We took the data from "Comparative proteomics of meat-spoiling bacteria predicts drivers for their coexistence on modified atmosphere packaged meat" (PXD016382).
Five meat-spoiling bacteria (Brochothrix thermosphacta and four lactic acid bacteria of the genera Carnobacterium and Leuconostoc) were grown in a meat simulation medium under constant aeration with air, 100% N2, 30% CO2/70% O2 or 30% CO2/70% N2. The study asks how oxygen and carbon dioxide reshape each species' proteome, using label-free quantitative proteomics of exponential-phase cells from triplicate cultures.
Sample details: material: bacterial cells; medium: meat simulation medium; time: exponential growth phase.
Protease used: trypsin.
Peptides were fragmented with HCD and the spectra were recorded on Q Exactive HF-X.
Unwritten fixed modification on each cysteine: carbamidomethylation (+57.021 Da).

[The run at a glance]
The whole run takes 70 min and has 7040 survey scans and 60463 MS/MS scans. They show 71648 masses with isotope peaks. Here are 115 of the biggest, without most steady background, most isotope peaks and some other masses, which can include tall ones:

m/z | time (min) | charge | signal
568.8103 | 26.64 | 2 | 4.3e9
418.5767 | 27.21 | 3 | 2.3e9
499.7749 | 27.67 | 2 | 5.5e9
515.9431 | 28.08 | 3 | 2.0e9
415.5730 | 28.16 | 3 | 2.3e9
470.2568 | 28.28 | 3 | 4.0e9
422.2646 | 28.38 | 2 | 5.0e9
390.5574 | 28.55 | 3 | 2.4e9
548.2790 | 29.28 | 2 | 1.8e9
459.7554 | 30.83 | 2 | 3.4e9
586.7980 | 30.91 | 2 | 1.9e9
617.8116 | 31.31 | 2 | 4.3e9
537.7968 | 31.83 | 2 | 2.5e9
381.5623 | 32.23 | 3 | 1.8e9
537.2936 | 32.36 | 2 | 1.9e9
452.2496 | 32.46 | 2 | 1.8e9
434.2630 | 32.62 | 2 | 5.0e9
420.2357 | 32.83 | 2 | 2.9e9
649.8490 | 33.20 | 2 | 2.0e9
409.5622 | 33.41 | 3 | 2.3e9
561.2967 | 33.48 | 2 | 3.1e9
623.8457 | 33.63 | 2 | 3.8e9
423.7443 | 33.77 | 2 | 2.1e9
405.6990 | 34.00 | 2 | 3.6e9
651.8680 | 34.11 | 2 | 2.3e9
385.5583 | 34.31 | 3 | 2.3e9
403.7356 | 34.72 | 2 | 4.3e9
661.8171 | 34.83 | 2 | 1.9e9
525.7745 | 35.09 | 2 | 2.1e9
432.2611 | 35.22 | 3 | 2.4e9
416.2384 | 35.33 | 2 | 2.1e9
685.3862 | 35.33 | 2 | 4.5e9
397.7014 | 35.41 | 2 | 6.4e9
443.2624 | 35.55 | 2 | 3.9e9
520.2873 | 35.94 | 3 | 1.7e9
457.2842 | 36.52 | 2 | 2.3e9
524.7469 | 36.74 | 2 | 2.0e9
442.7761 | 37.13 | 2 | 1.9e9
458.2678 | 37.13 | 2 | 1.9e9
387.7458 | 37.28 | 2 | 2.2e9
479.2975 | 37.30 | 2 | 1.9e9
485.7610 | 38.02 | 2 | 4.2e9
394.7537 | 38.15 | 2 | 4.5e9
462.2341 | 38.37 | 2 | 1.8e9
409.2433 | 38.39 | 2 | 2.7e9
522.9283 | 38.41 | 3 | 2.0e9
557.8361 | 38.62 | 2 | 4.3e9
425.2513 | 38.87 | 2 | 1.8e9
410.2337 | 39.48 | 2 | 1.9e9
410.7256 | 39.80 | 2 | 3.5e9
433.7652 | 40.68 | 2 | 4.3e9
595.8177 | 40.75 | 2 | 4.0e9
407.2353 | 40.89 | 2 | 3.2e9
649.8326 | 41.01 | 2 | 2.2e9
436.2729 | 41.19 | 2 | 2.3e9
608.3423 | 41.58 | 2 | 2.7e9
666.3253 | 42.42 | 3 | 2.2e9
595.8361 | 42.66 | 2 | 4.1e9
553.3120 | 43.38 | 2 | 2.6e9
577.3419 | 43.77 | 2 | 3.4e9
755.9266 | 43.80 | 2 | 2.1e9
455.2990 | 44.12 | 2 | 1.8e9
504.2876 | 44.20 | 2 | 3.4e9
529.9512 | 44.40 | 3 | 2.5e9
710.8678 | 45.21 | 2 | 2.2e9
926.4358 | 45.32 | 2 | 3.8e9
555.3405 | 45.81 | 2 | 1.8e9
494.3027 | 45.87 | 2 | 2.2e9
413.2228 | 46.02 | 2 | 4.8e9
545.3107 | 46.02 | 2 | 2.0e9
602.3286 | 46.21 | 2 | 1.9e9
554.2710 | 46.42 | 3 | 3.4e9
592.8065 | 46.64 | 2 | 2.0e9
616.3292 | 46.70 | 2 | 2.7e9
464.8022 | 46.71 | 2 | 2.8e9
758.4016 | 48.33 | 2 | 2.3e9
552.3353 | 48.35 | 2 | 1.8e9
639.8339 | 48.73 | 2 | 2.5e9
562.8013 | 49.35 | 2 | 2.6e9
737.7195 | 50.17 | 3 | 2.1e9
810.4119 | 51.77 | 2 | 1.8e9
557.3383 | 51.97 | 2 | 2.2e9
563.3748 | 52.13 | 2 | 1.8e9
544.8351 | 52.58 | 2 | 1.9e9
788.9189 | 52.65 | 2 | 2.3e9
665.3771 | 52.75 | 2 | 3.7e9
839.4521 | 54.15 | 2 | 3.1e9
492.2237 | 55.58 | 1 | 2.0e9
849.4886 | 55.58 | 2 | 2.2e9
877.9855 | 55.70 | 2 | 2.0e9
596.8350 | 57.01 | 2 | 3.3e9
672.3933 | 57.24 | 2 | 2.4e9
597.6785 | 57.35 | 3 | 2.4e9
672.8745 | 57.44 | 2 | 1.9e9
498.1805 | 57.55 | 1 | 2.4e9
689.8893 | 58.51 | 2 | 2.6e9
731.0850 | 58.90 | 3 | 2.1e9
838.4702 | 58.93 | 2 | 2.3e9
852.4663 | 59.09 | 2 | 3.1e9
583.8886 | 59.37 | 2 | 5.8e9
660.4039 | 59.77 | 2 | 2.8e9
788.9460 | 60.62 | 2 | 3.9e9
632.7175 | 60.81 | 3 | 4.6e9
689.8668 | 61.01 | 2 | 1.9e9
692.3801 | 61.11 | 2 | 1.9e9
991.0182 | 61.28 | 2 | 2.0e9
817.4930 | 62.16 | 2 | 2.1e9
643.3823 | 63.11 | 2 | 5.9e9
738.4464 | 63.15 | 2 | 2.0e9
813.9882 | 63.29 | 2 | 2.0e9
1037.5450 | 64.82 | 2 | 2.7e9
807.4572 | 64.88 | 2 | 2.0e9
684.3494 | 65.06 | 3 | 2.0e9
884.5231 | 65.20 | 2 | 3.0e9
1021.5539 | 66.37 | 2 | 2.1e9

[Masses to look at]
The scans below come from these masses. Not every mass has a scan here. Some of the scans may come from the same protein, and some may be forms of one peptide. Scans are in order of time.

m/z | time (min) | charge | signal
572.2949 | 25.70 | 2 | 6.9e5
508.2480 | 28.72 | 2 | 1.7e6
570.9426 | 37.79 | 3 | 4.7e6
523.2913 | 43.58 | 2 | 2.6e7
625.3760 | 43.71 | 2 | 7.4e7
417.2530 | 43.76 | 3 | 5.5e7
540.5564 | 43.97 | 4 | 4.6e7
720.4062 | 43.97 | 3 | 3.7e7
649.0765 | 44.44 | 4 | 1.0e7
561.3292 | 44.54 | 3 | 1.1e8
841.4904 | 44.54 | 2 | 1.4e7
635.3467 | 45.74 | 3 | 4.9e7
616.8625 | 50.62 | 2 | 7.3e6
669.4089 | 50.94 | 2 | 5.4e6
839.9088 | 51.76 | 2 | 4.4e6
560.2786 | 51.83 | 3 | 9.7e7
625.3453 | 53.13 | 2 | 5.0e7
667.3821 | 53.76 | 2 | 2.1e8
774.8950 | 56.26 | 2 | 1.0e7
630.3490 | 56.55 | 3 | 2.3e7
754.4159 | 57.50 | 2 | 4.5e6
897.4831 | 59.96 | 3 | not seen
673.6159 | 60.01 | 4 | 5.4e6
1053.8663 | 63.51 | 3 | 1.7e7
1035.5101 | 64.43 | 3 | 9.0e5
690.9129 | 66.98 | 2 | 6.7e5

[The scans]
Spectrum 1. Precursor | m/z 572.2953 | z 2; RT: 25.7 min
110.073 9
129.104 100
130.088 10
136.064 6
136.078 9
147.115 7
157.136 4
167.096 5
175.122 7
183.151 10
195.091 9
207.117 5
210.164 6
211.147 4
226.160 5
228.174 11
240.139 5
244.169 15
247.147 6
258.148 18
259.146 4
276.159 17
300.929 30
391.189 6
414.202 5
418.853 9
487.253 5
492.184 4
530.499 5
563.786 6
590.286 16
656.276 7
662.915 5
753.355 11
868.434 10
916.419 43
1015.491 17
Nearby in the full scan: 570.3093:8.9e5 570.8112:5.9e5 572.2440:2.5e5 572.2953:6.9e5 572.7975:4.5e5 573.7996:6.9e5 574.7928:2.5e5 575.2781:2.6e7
Interpreted peaks:
| m/z | ion |
|---|---|
| 129.104 | y1-H2O |
| 916.419 | y8 |
| 258.148 | y2-H2O |
| 276.159 | y2 |
| 1015.491 | y9 |
| 590.286 | y6 |
| 753.355 | y7 |
| 228.174 | b2 |
| 868.434 | b8 |
| 130.088 | y1-NH3 |
| 136.078 | immonium Y |
| 147.115 | y1 |
| 563.786 | precursor-NH3²⁺ |
| 210.164 | b2-H2O |
| 391.189 | y3 |
| 211.147 | b2-NH3 |
Rank 1: KVYYGAADEK, probability 0.99

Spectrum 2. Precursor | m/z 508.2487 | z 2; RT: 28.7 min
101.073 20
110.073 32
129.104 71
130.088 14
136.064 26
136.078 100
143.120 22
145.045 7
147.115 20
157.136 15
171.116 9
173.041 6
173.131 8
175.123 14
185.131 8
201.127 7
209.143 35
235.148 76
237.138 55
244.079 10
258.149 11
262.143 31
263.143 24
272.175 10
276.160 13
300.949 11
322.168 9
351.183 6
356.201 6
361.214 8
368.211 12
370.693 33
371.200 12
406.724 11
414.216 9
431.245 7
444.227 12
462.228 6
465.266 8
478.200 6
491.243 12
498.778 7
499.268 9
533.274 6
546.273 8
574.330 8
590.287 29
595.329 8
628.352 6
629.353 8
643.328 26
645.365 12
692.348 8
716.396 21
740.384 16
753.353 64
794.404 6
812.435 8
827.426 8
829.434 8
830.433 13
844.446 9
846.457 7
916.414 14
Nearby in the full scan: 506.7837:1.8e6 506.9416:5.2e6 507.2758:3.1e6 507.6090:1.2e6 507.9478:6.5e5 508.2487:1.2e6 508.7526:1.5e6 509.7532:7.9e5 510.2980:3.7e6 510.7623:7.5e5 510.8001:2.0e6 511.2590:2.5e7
Relative to scan 1, this peptide measures about 128.09 Da lighter. The peaks in common include that scan's y1, y2, y6, y7 and y8.
Interpreted peaks:
| m/z | ion |
|---|---|
| 136.078 | immonium Y |
| 235.148 | a2 |
| 129.104 | y1-H2O |
| 753.353 | y7 |
| 590.287 | y6 |
| 263.143 | b2 |
| 147.115 | y1 |
| 130.088 | y1-NH3 |
| 916.414 | y8 |
| 276.160 | y2 |
| 258.149 | y2-H2O |
| 462.228 | y4 |
Rank 1: VYYGAADEK, probability 0.99

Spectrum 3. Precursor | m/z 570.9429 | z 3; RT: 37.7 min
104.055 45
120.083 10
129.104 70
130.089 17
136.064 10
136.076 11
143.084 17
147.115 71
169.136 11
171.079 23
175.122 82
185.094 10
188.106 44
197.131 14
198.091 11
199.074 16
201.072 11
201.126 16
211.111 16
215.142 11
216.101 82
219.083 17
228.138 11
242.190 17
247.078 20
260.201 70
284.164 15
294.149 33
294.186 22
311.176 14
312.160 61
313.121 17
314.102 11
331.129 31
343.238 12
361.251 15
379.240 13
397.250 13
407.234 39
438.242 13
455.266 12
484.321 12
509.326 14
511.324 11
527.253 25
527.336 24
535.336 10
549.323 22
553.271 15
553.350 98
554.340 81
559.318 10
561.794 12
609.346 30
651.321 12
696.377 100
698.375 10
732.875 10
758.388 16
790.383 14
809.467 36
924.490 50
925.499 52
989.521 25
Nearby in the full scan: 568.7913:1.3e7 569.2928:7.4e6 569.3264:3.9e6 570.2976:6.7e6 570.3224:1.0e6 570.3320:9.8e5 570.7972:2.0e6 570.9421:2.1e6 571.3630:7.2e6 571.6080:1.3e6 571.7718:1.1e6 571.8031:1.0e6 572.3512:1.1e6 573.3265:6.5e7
Interpreted peaks:
| m/z | ion |
|---|---|
| 175.122 | y1 |
| 104.055 | immonium M |
| 989.521 | y8 |
| 247.078 | b2 |
| 219.083 | a2 |
| 758.388 | y13-CH4SO²⁺ |
| 790.383 | y13²⁺ |
| 651.321 | y5 |
| 559.318 | y9²⁺ |
| 732.875 | y12²⁺ |
Rank 1: MDEAM[+15.9949]KPLQSLM[+15.9949]ER, probability 0.90
Probably mixed in: NTDISGTIYR [z=2] - b2 216.101, b3 331.129, y5 609.346, y6 696.377, y7 809.467, y8 924.490

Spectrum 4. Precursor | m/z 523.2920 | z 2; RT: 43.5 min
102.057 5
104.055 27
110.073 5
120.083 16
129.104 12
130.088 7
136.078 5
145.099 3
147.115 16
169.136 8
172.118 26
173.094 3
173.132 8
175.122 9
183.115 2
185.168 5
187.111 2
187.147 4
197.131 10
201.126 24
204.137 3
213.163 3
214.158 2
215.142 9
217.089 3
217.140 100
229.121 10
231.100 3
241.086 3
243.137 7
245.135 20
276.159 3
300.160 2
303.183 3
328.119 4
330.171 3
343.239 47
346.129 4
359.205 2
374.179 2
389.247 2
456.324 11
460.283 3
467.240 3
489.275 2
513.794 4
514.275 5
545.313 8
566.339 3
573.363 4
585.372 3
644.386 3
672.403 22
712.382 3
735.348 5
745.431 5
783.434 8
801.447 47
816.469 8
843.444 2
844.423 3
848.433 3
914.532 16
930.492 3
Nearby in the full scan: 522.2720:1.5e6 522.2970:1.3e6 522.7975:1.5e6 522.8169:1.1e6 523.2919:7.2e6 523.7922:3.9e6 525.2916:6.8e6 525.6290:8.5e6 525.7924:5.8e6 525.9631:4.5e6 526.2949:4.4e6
Interpreted peaks:
| m/z | ion |
|---|---|
| 217.140 | a2 |
| 801.447 | y7 |
| 343.239 | y3 |
| 104.055 | immonium M |
| 672.403 | y6 |
| 245.135 | b2 |
| 914.532 | y8 |
| 147.115 | y1 |
| 129.104 | y1-H2O |
| 456.324 | y4 |
| 197.131 | internal PV |
| 215.142 | internal LE-CO |
| 783.434 | y7-H2O |
| 169.136 | internal PV-CO |
| 243.137 | internal LE |
| 130.088 | y1-NH3 |
| 102.057 | immonium E |
| 346.129 | internal ESE |
| 328.119 | internal ESE-H2O |
| 585.372 | y5 |
| 330.171 | internal LES |
| 374.179 | b3 |
Rank 1: MLESELPVK, probability 0.99

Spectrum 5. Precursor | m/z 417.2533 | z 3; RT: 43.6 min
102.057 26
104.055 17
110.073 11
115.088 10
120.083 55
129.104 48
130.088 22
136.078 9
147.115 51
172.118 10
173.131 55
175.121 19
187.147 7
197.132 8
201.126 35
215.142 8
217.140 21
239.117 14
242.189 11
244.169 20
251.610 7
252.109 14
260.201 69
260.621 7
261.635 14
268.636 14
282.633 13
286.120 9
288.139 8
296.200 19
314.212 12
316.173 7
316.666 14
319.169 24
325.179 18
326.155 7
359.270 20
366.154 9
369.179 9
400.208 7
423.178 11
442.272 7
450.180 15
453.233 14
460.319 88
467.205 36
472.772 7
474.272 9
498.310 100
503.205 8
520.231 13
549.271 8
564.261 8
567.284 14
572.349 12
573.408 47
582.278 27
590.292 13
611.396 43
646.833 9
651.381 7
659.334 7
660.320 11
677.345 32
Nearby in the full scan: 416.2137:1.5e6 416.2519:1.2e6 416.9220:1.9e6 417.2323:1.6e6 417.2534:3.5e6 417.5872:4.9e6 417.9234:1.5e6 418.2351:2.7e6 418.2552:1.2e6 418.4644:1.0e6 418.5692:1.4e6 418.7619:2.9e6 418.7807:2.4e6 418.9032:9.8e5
Interpreted peaks:
| m/z | ion |
|---|---|
| 460.319 | y4 |
| 260.201 | y2 |
| 147.115 | y1 |
| 129.104 | y1-H2O |
| 573.408 | y5 |
| 467.205 | b4 |
| 677.345 | b6 |
| 130.088 | y1-NH3 |
| 359.270 | y3 |
| 296.200 | internal ITV-H2O |
| 450.180 | b4-NH3 |
| 282.633 | b5²⁺ |
| 314.212 | internal ITV |
| 660.320 | b6-NH3 |
| 242.189 | y2-H2O |
| 110.073 | immonium H |
| 366.154 | b3 |
| 564.261 | b5 |
| 659.334 | b6-H2O |
Rank 1: NNHTPLITVLK, probability 0.99

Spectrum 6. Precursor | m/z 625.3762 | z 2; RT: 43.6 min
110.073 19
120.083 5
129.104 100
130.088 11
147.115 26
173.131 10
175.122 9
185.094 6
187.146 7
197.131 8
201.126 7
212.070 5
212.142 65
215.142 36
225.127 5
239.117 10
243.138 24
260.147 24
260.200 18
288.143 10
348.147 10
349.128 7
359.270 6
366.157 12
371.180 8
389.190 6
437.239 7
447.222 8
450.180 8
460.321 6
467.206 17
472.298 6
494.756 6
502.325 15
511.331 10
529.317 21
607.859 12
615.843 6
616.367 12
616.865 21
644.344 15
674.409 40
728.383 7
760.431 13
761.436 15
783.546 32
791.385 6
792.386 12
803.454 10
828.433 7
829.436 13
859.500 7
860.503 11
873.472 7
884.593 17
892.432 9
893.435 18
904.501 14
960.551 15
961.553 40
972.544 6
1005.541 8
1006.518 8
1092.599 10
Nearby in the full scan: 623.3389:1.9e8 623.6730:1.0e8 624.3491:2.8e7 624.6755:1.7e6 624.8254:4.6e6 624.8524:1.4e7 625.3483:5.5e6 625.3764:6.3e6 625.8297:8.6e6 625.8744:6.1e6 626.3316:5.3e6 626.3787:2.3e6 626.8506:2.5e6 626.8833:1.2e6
The same neutral mass as scan 5, at another charge and at about the same time. Recurring here: scan 5's b3, b4, y1, y2, y3 and y4.
Interpreted peaks:
| m/z | ion |
|---|---|
| 129.104 | y1-H2O |
| 783.546 | y7 |
| 147.115 | y1 |
| 616.865 | precursor-NH3²⁺ |
| 110.073 | immonium H |
| 260.200 | y2 |
| 884.593 | y8 |
| 467.206 | b4 |
| 502.325 | y9-H2O²⁺ |
| 616.367 | precursor-H2O²⁺ |
| 366.157 | b3 |
| 130.088 | y1-NH3 |
| 348.147 | b3-H2O |
| 511.331 | y9²⁺ |
| 450.180 | b4-NH3 |
| 349.128 | b3-NH3 |
| 437.239 | b8-H2O²⁺ |
| 873.472 | b8-H2O |
| 460.321 | y4 |
| 359.270 | y3 |
| 972.544 | b9-H2O |
| 212.070 | b2-NH3 |
Rank 1: NNHTPLITVLK, probability 0.99

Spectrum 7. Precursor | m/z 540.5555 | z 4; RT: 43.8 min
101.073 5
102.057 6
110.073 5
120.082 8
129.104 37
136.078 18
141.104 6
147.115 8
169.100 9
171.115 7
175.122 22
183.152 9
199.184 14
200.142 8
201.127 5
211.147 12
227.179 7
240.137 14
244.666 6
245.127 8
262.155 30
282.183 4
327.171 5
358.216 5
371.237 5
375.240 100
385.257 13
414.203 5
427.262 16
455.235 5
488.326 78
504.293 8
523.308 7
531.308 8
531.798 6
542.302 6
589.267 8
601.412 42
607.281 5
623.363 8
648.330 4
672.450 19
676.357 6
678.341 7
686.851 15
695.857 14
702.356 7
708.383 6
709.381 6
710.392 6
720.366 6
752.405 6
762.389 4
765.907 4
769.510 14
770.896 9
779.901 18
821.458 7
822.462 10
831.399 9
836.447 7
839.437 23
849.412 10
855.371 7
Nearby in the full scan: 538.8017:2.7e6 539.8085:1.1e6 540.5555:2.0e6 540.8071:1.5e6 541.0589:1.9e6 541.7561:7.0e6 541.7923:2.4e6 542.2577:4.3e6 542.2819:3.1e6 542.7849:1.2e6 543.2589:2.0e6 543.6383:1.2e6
Interpreted peaks:
| m/z | ion |
|---|---|
| 375.240 | y3 |
| 488.326 | y4 |
| 601.412 | y5 |
| 262.155 | y2 |
| 175.122 | y1 |
| 672.450 | y6 |
| 136.078 | immonium Y |
| 779.901 | b14²⁺ |
| 686.851 | b12-H2O²⁺ |
| 695.857 | b12²⁺ |
| 769.510 | y7 |
| 199.184 | internal LI-CO |
| 385.257 | y7²⁺ |
| 849.412 | b7 |
| 770.896 | b14-H2O²⁺ |
| 831.399 | b7-H2O |
| 169.100 | internal PA |
| 589.267 | b5-H2O |
| 245.127 | y2-NH3 |
| 227.179 | internal LI |
| 702.356 | b6-H2O |
| 836.447 | b15²⁺ |
| 102.057 | a1 |
| 244.666 | y4²⁺ |
| 141.104 | internal PA-CO |
| 720.366 | b6 |
| 201.127 | internal LS |
| 101.073 | immonium Q |
| 358.216 | y3-NH3 |
| 414.203 | internal PTQS |
| 371.237 | internal KEL |
| 607.281 | b5 |
| 327.171 | internal PTQ |
| 282.183 | internal PAL |
Rank 1: EGYKELEKPTQSPALILSR, probability 0.99

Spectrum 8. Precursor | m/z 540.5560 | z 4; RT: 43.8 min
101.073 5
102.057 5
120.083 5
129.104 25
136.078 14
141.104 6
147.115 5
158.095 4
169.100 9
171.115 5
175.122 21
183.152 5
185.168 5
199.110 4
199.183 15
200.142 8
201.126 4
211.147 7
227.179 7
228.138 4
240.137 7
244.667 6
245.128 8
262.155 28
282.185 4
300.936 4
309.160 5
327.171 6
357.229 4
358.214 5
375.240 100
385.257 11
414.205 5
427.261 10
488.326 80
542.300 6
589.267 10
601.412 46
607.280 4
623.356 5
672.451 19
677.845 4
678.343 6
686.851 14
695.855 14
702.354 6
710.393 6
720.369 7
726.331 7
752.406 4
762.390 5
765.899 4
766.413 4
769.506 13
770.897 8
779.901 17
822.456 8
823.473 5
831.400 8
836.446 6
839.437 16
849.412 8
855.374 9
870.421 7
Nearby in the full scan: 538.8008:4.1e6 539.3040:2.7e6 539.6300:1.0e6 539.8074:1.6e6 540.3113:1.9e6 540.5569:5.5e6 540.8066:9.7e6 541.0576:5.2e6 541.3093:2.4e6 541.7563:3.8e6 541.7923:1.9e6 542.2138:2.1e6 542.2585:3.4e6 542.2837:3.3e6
The same precursor as scan 7 and at about the same time. Recurring here: that scan's y2, y3, y4, y4²⁺, y5, y6, y7 and y7²⁺.
Interpreted peaks:
| m/z | ion |
|---|---|
| 375.240 | y3 |
| 488.326 | y4 |
| 601.412 | y5 |
| 262.155 | y2 |
| 175.122 | y1 |
| 672.451 | y6 |
| 779.901 | b14²⁺ |
| 199.183 | internal LI-CO |
| 136.078 | immonium Y |
| 686.851 | b12-H2O²⁺ |
| 695.855 | b12²⁺ |
| 769.506 | y7 |
| 385.257 | y7²⁺ |
| 589.267 | b5-H2O |
| 169.100 | internal PA |
| 849.412 | b7 |
| 831.400 | b7-H2O |
| 245.128 | y2-NH3 |
| 770.897 | b14-H2O²⁺ |
| 227.179 | internal LI |
| 720.369 | b6 |
| 836.446 | b15²⁺ |
| 244.667 | y4²⁺ |
| 327.171 | internal PTQ |
| 141.104 | internal PA-CO |
| 702.354 | b6-H2O |
| 358.214 | y3-NH3 |
| 171.115 | internal PT-CO |
| 101.073 | immonium Q |
| 102.057 | a1 |
| 309.160 | internal PTQ-H2O |
| 414.205 | internal PTQS |
| 357.229 | y3-H2O |
| 158.095 | y1-NH3 |
| 199.110 | internal PT |
| 607.280 | b5 |
| 282.185 | internal PAL |
| 201.126 | internal LS |
Rank 1: EGYKELEKPTQSPALILSR, probability 0.99

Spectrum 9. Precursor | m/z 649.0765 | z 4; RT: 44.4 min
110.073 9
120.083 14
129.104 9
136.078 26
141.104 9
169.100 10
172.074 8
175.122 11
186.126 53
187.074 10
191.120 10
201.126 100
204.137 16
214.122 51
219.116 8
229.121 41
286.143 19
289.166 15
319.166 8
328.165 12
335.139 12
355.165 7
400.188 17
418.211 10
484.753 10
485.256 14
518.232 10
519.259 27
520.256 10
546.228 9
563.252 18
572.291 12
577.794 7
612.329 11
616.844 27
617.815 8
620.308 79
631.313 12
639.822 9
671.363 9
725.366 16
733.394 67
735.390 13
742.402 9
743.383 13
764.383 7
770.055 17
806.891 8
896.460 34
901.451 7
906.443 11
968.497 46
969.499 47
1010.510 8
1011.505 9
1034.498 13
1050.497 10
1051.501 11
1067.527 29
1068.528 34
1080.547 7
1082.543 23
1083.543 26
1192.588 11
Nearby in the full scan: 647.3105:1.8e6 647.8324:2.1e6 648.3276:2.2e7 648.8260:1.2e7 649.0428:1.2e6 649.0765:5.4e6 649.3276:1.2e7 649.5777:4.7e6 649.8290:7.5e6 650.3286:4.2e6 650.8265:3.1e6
Interpreted peaks:
| m/z | ion |
|---|---|
| 136.078 | immonium Y |
| 286.143 | b3 |
| 770.055 | y20³⁺ |
| 725.366 | y12²⁺ |
| 1034.498 | y8 |
| 631.313 | y22⁴⁺ |
| 906.443 | y7 |
| 175.122 | y1 |
| 612.329 | y5 |
| 1051.501 | b19-NH3²⁺ |
| 187.074 | b2 |
| 110.073 | immonium H |
| 806.891 | y13²⁺ |
| 617.815 | y10²⁺ |
| 577.794 | y20⁴⁺ |
Rank 1: ADVPADKNGIYSQTVQYMHSNVR, probability 0.90
Probably mixed in: DLGNYLTTENR [z=2] - b2 229.121, y2 289.166, b4 400.188, y3 418.211, y4 519.259, b5 563.252, y5 620.308, y6 733.394, y7 896.460, y8 1010.510, y9 1067.527

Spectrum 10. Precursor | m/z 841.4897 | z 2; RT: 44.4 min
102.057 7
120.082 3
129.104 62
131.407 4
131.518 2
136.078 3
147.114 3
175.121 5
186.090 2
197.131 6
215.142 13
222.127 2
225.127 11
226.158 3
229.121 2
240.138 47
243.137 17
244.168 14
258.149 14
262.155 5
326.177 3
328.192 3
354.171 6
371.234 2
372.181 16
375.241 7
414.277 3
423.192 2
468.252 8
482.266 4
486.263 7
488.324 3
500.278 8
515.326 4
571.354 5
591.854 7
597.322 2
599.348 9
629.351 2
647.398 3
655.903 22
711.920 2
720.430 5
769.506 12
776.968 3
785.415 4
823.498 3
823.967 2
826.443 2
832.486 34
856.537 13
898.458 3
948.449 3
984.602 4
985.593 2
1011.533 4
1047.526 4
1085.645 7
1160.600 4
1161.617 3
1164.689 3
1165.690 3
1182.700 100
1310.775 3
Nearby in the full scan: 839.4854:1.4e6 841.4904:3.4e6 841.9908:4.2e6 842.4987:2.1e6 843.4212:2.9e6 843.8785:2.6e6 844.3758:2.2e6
Against scan 7, this peptide measures about 477.23 Da lighter. The peaks in common include that scan's y1, y2, y3, y4 and y7. Moved by the same mass: scan 7's b6 to 243.137 (b2 here), b7 to 372.181 (b3 here).
Interpreted peaks:
| m/z | ion |
|---|---|
| 1182.700 | y11 |
| 240.138 | internal EK-H2O |
| 832.486 | precursor-H2O²⁺ |
| 655.903 | y12²⁺ |
| 243.137 | b2 |
| 372.181 | b3 |
| 258.149 | internal EK |
| 215.142 | a2 |
| 856.537 | y8 |
| 769.506 | y7 |
| 225.127 | b2-H2O |
| 500.278 | b4 |
| 591.854 | y11²⁺ |
| 375.241 | y3 |
| 102.057 | a1 |
| 1085.645 | y10 |
| 354.171 | b3-H2O |
| 175.121 | y1 |
| 262.155 | y2 |
| 720.430 | y13²⁺ |
| 984.602 | y9 |
| 482.266 | b4-H2O |
| 488.324 | y4 |
| 226.158 | internal KP |
| 1165.690 | y11-H2O 13C |
| 776.968 | y14²⁺ |
| 1164.689 | y11-H2O |
| 826.443 | b7 |
| 371.234 | internal LEK |
Rank 1: ELEKPTQSPALILSR, probability 0.99

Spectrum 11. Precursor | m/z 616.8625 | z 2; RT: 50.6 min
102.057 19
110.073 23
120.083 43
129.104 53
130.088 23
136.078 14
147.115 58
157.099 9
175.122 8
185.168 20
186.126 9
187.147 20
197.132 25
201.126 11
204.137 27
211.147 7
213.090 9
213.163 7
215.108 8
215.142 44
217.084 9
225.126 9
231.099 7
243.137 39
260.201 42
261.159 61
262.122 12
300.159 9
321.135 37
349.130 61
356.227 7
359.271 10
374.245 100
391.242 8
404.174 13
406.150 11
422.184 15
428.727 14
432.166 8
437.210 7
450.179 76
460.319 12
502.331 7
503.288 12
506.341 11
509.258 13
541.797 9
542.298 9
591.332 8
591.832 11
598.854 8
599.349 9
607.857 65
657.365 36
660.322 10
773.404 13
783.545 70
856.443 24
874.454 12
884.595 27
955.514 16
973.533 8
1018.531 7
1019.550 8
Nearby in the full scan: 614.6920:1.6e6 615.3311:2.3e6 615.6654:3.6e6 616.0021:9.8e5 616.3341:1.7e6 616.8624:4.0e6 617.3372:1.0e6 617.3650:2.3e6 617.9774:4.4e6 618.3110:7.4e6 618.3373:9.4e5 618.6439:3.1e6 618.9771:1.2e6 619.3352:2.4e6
Interpreted peaks:
| m/z | ion |
|---|---|
| 450.179 | b4 |
| 783.545 | y7 |
| 607.857 | precursor-H2O²⁺ |
| 349.130 | b3 |
| 147.115 | y1 |
| 129.104 | y1-H2O |
| 215.142 | internal IT |
| 260.201 | y2 |
| 321.135 | a3 |
| 884.595 | y8 |
| 197.132 | internal IT-H2O |
| 856.443 | b8-H2O |
| 130.088 | y1-NH3 |
| 110.073 | immonium H |
| 187.147 | internal IT-CO |
| 185.168 | internal VL-CO |
| 955.514 | b9-H2O |
| 422.184 | a4 |
| 428.727 | b8-H2O²⁺ |
| 773.404 | b7 |
| 460.319 | y4 |
| 874.454 | b8 |
| 201.126 | internal TV |
| 660.322 | b6 |
| 359.271 | y3 |
| 432.166 | b4-H2O |
| 973.533 | b9 |
| 213.163 | internal VL |
| 502.331 | y9-H2O²⁺ |
| 211.147 | internal PL |
Rank 1: N[-17.0265]NHTPLITVLK, probability 0.35 or NN[-17.0265]HTPLITVLK, probability 0.35

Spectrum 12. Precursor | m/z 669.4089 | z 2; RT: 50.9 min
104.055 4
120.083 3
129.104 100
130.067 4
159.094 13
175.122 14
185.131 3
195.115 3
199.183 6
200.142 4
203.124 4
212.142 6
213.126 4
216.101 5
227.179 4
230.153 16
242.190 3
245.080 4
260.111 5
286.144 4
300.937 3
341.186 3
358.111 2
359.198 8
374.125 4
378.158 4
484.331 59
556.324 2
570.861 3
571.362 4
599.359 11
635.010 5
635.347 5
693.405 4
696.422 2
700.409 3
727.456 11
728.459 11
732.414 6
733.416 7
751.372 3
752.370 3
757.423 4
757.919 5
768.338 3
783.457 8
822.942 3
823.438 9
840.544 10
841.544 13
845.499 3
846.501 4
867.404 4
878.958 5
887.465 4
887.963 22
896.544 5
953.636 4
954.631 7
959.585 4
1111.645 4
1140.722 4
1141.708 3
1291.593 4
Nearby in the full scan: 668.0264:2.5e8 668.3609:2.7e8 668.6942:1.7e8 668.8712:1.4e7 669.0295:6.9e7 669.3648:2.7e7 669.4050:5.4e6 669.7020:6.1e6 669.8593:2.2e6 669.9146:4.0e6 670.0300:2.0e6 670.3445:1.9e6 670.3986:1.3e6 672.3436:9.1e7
Interpreted peaks:
| m/z | ion |
|---|---|
| 175.122 | y1 |
| 783.457 | y7 |
| 199.183 | a2 |
| 896.544 | y8 |
| 1111.645 | y10 |
| 227.179 | b2 |
| 556.324 | y10²⁺ |
| 696.422 | y6 |
Rank 1: LLSQLSALSHIR, probability 0.90
Probably mixed in: TKEMDEEWLLKDPIVR [z=3] - b2 230.153, b3 359.198, y4 484.331, y5 599.359, y6 727.456, y7 840.544

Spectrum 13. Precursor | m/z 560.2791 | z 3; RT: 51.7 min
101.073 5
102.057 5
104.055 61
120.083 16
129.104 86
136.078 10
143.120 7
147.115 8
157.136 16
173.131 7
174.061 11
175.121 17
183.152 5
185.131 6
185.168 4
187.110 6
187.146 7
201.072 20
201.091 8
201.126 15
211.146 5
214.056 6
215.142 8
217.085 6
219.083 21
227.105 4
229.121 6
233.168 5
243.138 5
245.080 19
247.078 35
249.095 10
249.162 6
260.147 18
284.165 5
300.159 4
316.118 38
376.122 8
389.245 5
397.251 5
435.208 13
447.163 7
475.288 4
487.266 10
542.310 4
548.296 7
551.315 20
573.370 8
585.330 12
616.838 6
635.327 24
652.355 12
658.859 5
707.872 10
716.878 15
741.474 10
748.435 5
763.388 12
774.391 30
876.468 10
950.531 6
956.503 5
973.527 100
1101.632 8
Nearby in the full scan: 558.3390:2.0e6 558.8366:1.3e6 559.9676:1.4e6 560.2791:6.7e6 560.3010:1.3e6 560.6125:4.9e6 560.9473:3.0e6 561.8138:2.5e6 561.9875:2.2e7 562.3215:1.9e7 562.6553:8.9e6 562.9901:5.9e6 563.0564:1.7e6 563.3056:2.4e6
Against scan 3, this peptide measures about 31.99 Da lighter. Recurring here: that scan's b2 and y1. Moved by the same mass, divided by the ion's charge: scan 3's y12²⁺ to 716.878, y13²⁺ to 774.391.
Interpreted peaks:
| m/z | ion |
|---|---|
| 973.527 | y8 |
| 104.055 | immonium M |
| 316.118 | internal DEA |
| 247.078 | b2 |
| 774.391 | y13²⁺ |
| 635.327 | y5 |
| 219.083 | a2 |
| 551.315 | y9²⁺ |
| 245.080 | internal DE |
| 260.147 | internal MK |
| 175.121 | y1 |
| 716.878 | y12²⁺ |
| 201.126 | internal SL |
| 435.208 | y3 |
| 763.388 | y6 |
| 652.355 | y11²⁺ |
| 707.872 | y12-H2O²⁺ |
| 487.266 | y8²⁺ |
| 876.468 | y7 |
| 376.122 | b3 |
| 1101.632 | y9 |
| 201.091 | internal EA |
| 548.296 | y4 |
| 447.163 | b4 |
| 173.131 | internal SL-CO |
| 217.085 | internal DE-CO |
| 616.838 | y10²⁺ |
| 956.503 | y8-NH3 |
| 183.152 | internal PL-CO |
| 101.073 | immonium Q |
| 211.146 | internal PL |
| 102.057 | immonium E |
| 542.310 | y9-H2O²⁺ |
Rank 1: MDEAMKPLQSLMER, probability 0.99

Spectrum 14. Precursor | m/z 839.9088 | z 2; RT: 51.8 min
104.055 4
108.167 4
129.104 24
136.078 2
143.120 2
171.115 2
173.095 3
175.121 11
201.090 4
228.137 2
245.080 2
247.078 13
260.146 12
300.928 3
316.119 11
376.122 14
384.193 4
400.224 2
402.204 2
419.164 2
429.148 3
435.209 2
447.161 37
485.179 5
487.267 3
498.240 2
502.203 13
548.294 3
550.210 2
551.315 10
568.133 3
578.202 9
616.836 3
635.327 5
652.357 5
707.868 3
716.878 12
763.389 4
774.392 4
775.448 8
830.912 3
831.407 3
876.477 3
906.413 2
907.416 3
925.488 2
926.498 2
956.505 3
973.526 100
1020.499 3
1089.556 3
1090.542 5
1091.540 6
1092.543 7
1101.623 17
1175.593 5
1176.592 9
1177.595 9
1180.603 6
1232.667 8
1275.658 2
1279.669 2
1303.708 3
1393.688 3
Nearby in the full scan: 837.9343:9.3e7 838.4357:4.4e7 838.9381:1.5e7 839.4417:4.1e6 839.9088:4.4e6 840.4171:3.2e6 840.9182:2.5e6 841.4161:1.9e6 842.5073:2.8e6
Same neutral mass as scan 13, in a different charge state and at about the same time. Shared peaks include scan 13's y8, y8²⁺, y9, y9²⁺, y10²⁺, y11²⁺, y12²⁺ and y13²⁺.
Interpreted peaks:
| m/z | ion |
|---|---|
| 973.526 | y8 |
| 447.161 | b4 |
| 1101.623 | y9 |
| 376.122 | b3 |
| 247.078 | b2 |
| 260.146 | internal MK |
| 716.878 | y12²⁺ |
| 316.119 | internal DEA |
| 175.121 | y1 |
| 551.315 | y9²⁺ |
| 578.202 | b5 |
| 1232.667 | y10 |
| 652.357 | y11²⁺ |
| 635.327 | y5 |
| 763.389 | y6 |
| 104.055 | immonium M |
| 774.392 | y13²⁺ |
| 201.090 | internal EA |
| 548.294 | y4 |
| 831.407 | precursor-NH3²⁺ |
| 173.095 | internal EA-CO |
| 876.477 | y7 |
| 1303.708 | y11 |
| 487.267 | y8²⁺ |
| 830.912 | precursor-H2O²⁺ |
| 707.868 | y12-H2O²⁺ |
| 956.505 | y8-NH3 |
| 429.148 | b4-H2O |
| 616.836 | y10²⁺ |
| 419.164 | a4 |
| 245.080 | internal DE |
| 435.209 | y3 |
| 550.210 | a5 |
Rank 1: MDEAMKPLQSLMER, probability 0.90

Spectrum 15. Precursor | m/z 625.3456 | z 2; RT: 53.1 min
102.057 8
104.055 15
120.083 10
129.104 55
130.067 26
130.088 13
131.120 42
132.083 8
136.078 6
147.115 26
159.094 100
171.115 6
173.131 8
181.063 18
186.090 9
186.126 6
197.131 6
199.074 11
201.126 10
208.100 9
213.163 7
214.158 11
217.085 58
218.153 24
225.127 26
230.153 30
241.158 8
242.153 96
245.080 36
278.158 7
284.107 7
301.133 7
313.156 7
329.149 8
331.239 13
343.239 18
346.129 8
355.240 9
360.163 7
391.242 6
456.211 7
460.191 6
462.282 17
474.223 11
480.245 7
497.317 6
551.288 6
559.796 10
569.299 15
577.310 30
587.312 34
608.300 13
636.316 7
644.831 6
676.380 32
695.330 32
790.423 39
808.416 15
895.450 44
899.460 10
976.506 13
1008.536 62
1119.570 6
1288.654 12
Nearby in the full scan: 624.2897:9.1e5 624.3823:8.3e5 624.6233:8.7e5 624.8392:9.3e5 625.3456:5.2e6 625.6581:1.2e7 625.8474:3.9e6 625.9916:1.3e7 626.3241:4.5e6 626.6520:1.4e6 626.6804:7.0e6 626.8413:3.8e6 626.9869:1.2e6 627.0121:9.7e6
Interpreted peaks:
| m/z | ion |
|---|---|
| 242.153 | b2 |
| 1008.536 | y9 |
| 129.104 | y1-H2O |
| 895.450 | y8 |
| 695.330 | y6 |
| 147.115 | y1 |
| 225.127 | b2-NH3 |
| 808.416 | y7 |
| 104.055 | immonium M |
| 130.088 | y1-NH3 |
| 608.300 | y5 |
| 214.158 | a2 |
| 559.796 | y10-H2O²⁺ |
| 355.240 | b3 |
| 278.158 | y2 |
| 1119.570 | y10-NH3 |
| 391.242 | y3 |
Rank 1: LQLSISGCLMK, probability 0.99
Probably mixed in: DETKIPTNWNVDMLAK [z=3] - y2 218.153, b2 245.080, y3 331.239, b3 346.129, y4 462.282, b4 474.223, y5 577.310, b5 587.312, y6 676.380, y7 790.423, b8 899.460, y8 976.506, y11 1288.654

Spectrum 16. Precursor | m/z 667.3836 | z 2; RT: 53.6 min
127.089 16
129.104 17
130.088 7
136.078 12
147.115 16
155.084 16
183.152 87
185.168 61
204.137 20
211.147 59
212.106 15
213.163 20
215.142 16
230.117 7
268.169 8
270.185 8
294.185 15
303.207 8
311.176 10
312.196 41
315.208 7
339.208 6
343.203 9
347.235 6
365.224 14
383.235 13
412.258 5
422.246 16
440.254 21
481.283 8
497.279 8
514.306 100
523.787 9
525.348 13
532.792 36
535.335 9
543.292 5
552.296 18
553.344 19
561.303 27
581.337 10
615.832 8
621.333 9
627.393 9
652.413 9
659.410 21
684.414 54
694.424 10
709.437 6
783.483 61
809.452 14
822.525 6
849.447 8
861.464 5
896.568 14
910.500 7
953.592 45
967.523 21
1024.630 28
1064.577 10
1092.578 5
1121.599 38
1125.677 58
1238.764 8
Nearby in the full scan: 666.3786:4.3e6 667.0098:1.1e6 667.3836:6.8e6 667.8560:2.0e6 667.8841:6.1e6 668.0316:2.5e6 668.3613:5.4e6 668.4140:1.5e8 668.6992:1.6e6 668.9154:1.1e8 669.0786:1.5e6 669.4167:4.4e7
Interpreted peaks:
| m/z | ion |
|---|---|
| 185.168 | a2 |
| 1121.599 | y11 |
| 532.792 | y10²⁺ |
| 561.303 | y11²⁺ |
| 967.523 | y9 |
| 213.163 | b2 |
| 552.296 | y11-H2O²⁺ |
| 129.104 | y1-H2O |
| 147.115 | y1 |
| 212.106 | internal GPG |
| 809.452 | y7 |
| 311.176 | internal VGPG |
| 1064.577 | y10 |
| 581.337 | y5 |
| 694.424 | y6 |
| 523.787 | y10-H2O²⁺ |
| 270.185 | b3 |
| 910.500 | y8 |
| 130.088 | y1-NH3 |
| 347.235 | y3 |
Rank 1: LVGPGTDLSFSIK, probability 0.99

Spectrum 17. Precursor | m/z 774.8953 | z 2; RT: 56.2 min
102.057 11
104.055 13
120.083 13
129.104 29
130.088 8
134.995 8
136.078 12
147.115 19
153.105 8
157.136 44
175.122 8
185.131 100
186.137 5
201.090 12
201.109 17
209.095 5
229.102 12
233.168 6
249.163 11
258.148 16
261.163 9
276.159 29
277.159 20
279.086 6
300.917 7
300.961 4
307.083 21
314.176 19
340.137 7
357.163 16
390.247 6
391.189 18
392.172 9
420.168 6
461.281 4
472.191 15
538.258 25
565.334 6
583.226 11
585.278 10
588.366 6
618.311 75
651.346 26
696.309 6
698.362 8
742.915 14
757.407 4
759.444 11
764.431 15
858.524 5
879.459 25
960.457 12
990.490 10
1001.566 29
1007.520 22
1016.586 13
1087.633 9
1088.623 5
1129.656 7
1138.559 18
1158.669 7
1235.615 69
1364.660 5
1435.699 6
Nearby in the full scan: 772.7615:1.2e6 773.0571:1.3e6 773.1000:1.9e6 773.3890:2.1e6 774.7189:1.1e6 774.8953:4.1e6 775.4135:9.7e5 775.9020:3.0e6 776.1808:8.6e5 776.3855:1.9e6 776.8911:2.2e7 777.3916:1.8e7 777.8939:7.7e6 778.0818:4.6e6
Interpreted peaks:
| m/z | ion |
|---|---|
| 185.131 | b2 |
| 618.311 | y10²⁺ |
| 1235.615 | y10 |
| 157.136 | a2 |
| 276.159 | y2 |
| 129.104 | y1-H2O |
| 651.346 | y5 |
| 538.258 | y4 |
| 879.459 | y7 |
| 1007.520 | y8 |
| 314.176 | b3 |
| 147.115 | y1 |
| 391.189 | y3 |
| 1138.559 | y9 |
| 201.109 | internal PM-CO |
| 258.148 | y2-H2O |
| 357.163 | internal PMQ |
| 764.431 | y6 |
| 472.191 | internal PMQD |
| 120.083 | immonium F |
| 104.055 | immonium M |
| 201.090 | internal AE |
| 229.102 | internal PM |
| 102.057 | immonium E |
| 585.278 | internal PMQDI |
| 990.490 | y8-NH3 |
| 261.163 | internal LF |
| 698.362 | internal PMQDIL |
| 130.088 | y1-NH3 |
| 233.168 | internal LF-CO |
| 1435.699 | y12 |
| 186.137 | b2 13C |
| 1364.660 | y11 |
Rank 1: IAEPMQDILFDEK, probability 0.99

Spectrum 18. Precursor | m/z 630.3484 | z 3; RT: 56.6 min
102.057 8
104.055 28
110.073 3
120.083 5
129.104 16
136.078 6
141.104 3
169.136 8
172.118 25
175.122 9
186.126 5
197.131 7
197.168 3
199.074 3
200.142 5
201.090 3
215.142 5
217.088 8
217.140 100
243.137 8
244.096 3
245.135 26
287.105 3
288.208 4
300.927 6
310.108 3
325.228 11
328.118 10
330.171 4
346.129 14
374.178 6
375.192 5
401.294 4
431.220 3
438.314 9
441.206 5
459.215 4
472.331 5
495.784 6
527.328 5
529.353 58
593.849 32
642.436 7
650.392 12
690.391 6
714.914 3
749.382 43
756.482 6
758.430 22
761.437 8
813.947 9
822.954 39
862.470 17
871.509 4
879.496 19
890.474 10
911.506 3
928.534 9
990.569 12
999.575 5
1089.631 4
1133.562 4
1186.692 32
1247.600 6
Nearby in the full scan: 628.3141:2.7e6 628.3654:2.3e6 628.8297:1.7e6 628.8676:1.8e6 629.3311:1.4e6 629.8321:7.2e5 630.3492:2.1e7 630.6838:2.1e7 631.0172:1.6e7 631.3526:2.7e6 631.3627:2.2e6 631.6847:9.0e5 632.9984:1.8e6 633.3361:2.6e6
Relative to scan 4, this peptide measures about 843.45 Da heavier. Shared peaks include scan 4's b2 and b3. Moved by the same mass: scan 4's y1 to 990.569 (y7 here), y3 to 1186.692 (y9 here).
Interpreted peaks:
| m/z | ion |
|---|---|
| 217.140 | a2 |
| 749.382 | y5 |
| 822.954 | y13²⁺ |
| 1186.692 | y9 |
| 593.849 | y9²⁺ |
| 104.055 | immonium M |
| 245.135 | b2 |
| 758.430 | y12²⁺ |
| 879.496 | y14²⁺ |
| 862.470 | y6 |
| 346.129 | internal ESE |
| 990.569 | y7 |
| 650.392 | y10²⁺ |
| 325.228 | internal PVK |
| 328.118 | internal ESE-H2O |
| 438.314 | internal LPVK |
| 175.122 | y1 |
| 813.947 | y13-H2O²⁺ |
| 102.057 | immonium E |
| 243.137 | internal LE |
| 169.136 | internal PV-CO |
| 197.131 | internal PV |
| 136.078 | immonium Y |
| 495.784 | y7²⁺ |
| 374.178 | b3 |
| 215.142 | internal LE-CO |
| 375.192 | y5²⁺ |
| 459.215 | internal LESE |
| 330.171 | internal LES |
| 1089.631 | y8 |
| 714.914 | y11²⁺ |
Rank 1: MLESELPVKLPQWYR, probability 0.99

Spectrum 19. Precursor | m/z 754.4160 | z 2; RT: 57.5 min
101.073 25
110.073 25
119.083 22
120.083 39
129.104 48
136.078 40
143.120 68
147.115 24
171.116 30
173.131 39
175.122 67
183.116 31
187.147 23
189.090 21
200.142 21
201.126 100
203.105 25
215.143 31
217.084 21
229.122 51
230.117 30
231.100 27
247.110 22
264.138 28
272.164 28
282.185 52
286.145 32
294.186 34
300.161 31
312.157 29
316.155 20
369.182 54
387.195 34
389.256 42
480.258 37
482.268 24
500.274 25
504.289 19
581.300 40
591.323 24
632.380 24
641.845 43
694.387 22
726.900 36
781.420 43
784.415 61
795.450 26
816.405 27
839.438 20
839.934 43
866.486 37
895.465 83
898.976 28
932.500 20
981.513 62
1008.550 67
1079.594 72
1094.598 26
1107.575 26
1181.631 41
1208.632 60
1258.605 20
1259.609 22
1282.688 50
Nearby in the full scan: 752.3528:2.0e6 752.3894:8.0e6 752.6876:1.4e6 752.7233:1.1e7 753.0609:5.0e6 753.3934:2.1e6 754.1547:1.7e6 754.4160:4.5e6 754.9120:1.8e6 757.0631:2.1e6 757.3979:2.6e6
Interpreted peaks: -
Rank 1: unassigned

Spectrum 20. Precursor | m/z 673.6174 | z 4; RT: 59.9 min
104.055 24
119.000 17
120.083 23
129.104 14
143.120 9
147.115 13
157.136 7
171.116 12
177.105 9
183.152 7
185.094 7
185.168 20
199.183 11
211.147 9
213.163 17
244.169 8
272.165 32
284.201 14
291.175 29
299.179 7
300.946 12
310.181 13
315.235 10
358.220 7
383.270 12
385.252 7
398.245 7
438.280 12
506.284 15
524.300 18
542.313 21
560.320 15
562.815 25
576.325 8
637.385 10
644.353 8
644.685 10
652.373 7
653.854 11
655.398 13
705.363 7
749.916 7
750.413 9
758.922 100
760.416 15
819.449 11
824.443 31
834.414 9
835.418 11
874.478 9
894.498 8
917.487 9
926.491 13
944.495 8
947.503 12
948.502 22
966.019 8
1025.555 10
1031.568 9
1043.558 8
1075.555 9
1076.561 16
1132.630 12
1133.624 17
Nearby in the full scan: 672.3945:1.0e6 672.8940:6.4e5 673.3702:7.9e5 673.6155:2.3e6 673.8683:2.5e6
Interpreted peaks:
| m/z | ion |
|---|---|
| 758.922 | y12²⁺ |
| 272.165 | b3 |
| 824.443 | y13²⁺ |
| 104.055 | immonium M |
| 120.083 | immonium F |
| 185.168 | internal IV-CO |
| 213.163 | internal IV |
| 506.284 | y12³⁺ |
| 760.416 | b9 |
| 284.201 | internal GIL |
| 129.104 | y1-H2O |
| 147.115 | y1 |
| 926.491 | b11-H2O |
| 310.181 | y2 |
| 438.280 | y3 |
| 171.116 | internal GI |
| 653.854 | y10²⁺ |
| 644.685 | y16³⁺ 13C |
| 1025.555 | b12-H2O |
| 143.120 | internal GI-CO |
| 1031.568 | y8 |
| 917.487 | y15²⁺ |
| 750.413 | y12-NH3²⁺ |
| 211.147 | internal PL |
| 1043.558 | b12 |
| 244.169 | a3 |
| 966.019 | y16²⁺ |
| 894.498 | y7 |
| 644.353 | y16³⁺ |
| 944.495 | b11 |
| 749.916 | y12-H2O²⁺ |
| 183.152 | internal PL-CO |
| 652.373 | y5 |
| 358.220 | internal PLF |
| 385.252 | b4 |
| 185.094 | internal PS |
Rank 1: TGILGFGGGPSVMPLFQHEIVDKYK via the M+1 peak, probability 0.99

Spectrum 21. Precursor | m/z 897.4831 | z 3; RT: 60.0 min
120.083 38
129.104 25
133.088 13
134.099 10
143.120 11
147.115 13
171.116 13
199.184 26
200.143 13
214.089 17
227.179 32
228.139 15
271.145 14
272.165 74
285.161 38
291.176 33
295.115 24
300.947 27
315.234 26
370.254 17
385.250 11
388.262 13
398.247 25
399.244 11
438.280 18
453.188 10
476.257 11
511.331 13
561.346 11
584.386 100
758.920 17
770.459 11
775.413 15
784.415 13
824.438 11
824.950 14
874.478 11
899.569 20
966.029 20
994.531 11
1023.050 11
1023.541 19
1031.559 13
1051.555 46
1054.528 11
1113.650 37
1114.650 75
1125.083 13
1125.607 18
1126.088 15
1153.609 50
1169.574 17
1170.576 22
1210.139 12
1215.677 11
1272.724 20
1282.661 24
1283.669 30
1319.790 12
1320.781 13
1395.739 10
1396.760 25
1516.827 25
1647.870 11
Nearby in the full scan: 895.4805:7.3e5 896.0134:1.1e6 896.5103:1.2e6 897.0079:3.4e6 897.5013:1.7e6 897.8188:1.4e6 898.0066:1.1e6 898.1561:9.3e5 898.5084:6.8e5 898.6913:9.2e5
Interpreted peaks:
| m/z | ion |
|---|---|
| 272.165 | b3 |
| 1153.609 | y21²⁺ |
| 1051.555 | y19²⁺ |
| 120.083 | immonium F |
| 129.104 | y1-H2O |
| 1516.827 | y12 |
| 966.029 | y16²⁺ |
| 438.280 | y3 |
| 758.920 | y12²⁺ |
| 1031.559 | y8 |
| 1125.083 | y20²⁺ |
| 147.115 | y1 |
| 1210.139 | y22²⁺ |
| 994.531 | y17²⁺ |
| 1023.050 | y18²⁺ |
| 385.250 | b4 |
| 1647.870 | y13 |
| 824.438 | y13²⁺ |
Rank 1: TGILGFGGGPSVMPLFQHEIVDKYK, probability 0.90

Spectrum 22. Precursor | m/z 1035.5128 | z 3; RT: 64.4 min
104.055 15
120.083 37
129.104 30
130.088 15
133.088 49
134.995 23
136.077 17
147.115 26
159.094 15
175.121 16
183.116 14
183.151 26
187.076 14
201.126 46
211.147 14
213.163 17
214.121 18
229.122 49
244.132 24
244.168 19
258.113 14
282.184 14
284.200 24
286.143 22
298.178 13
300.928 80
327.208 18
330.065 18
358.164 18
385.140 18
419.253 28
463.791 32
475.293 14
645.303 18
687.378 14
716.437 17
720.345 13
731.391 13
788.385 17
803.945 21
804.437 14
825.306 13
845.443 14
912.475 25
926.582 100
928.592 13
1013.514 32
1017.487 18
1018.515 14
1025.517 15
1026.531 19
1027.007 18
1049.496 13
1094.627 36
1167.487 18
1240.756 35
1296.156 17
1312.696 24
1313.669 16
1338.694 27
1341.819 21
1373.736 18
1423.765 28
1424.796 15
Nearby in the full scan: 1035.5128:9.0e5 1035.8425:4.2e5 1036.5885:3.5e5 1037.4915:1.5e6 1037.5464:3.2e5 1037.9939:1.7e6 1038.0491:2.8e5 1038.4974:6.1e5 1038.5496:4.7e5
Interpreted peaks: -
Rank 1: unassigned

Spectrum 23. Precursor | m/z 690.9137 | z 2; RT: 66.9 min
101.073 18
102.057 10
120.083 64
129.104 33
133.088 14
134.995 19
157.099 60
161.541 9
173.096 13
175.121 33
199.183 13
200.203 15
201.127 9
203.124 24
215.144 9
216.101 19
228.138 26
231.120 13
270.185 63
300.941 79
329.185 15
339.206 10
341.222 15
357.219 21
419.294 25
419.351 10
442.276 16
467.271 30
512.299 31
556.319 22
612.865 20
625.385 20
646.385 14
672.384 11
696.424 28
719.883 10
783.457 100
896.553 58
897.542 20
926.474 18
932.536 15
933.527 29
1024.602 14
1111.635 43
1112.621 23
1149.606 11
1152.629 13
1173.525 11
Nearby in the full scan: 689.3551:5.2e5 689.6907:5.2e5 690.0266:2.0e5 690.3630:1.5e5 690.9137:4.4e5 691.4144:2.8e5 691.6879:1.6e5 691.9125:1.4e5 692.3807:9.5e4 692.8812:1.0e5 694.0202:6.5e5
Relative to scan 12, this peptide measures about 43.01 Da heavier. The peaks in common include scan 12's y1, y6, y7, y10 and y10²⁺. Moved by the same mass: that scan's b2 to 270.185.
Interpreted peaks:
| m/z | ion |
|---|---|
| 783.457 | y7 |
| 270.185 | b2 |
| 157.099 | b1 |
| 1111.635 | y10 |
| 129.104 | a1 |
| 175.121 | y1 |
| 512.299 | y4 |
| 467.271 | b4-H2O |
| 696.424 | y6 |
| 556.319 | y10²⁺ |
| 357.219 | b3 |
| 625.385 | y5 |
| 612.865 | y11²⁺ |
| 216.101 | internal SQ |
| 101.073 | immonium Q |
| 329.185 | internal LSQ |
| 1024.602 | y9 |
| 339.206 | b3-H2O |
| 201.127 | internal LS |
Rank 1: [+43.0058]-LLSQLSALSHIR, probability 0.85

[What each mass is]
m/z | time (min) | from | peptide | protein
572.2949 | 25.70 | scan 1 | KVYYGAADEK | tadA
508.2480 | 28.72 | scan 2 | VYYGAADEK | tadA
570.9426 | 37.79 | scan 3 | MDEAM[+15.9949]KPLQSLM[+15.9949]ER | Aminopeptidase (A0A1D2L015)
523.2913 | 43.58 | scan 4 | MLESELPVK | Knr4/Smi1-like domain-containing protein (A0A1D2L6H6)
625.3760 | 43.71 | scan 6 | NNHTPLITVLK | Bacteriocin immunity protein (A0A2X0S7H9)
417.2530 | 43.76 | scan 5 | NNHTPLITVLK | Bacteriocin immunity protein (A0A2X0S7H9)
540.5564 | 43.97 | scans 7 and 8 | EGYKELEKPTQSPALILSR | Bacteriocin immunity protein (A0A2X0S7H9)
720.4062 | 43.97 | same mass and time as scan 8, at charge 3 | EGYKELEKPTQSPALILSR | Bacteriocin immunity protein (A0A2X0S7H9)
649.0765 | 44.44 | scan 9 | ADVPADKNGIYSQTVQYMHSNVR | Aminopeptidase (A0A1D2L015)
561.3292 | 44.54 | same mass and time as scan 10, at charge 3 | ELEKPTQSPALILSR | Bacteriocin immunity protein (A0A2X0S7H9)
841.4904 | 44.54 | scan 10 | ELEKPTQSPALILSR | Bacteriocin immunity protein (A0A2X0S7H9)
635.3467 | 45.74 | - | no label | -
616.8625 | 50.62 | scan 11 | N[-17.0265]NHTPLITVLK (only a guess) | Bacteriocin immunity protein (A0A2X0S7H9), if the peptide is right
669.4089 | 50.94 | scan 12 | LLSQLSALSHIR | Bacteriocin immunity protein (A0A2X0S7H9)
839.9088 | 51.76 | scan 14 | MDEAMKPLQSLMER | Aminopeptidase (A0A1D2L015)
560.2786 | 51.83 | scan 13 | MDEAMKPLQSLMER | Aminopeptidase (A0A1D2L015)
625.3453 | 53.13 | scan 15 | LQLSISGCLMK | Bacteriocin immunity protein (A0A2X0S7H9)
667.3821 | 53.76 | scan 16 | LVGPGTDLSFSIK | Aminopeptidase (A0A1D2L015)
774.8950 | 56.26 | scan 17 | IAEPMQDILFDEK | Aminopeptidase (A0A1D2L015)
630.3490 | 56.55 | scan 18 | MLESELPVKLPQWYR | Knr4/Smi1-like domain-containing protein (A0A1D2L6H6)
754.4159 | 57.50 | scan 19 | no label | -
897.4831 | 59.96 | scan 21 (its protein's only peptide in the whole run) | TGILGFGGGPSVMPLFQHEIVDKYK | chrB (rests on one peptide)
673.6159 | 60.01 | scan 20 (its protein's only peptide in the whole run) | TGILGFGGGPSVMPLFQHEIVDKYK via the M+1 peak | chrB (rests on one peptide)
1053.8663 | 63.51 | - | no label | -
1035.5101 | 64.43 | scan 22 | no label | -
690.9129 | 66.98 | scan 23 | [+43.0058]-LLSQLSALSHIR | Bacteriocin immunity protein (A0A2X0S7H9)

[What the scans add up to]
- Scans 1 and 2: 2 peptides of tRNA-specific adenosine deaminase (tadA, A0A1D2KF45). These scans cover residues 97-106 of its 166 residues.
- Scans 3, 9, 13, 14, 16 and 17: 4 peptides of Aminopeptidase (BTBSAS_200005, A0A1D2L015). These scans cover residues 104-126, 168-181, 187-199 and 291-303 of its 371 residues.
- Scans 4 and 18: 2 peptides of Knr4/Smi1-like domain-containing protein (BTBSAS_20218, A0A1D2L6H6). These scans cover residues 35-49 of its 168 residues.
- Scans 5, 6, 7, 8, 10, 12, 15 and 23: 5 peptides of Bacteriocin immunity protein (BTBSAS_260014, A0A2X0S7H9). These scans cover residues 29-69 and 81-92 of its 95 residues. Scan 11 may belong here too.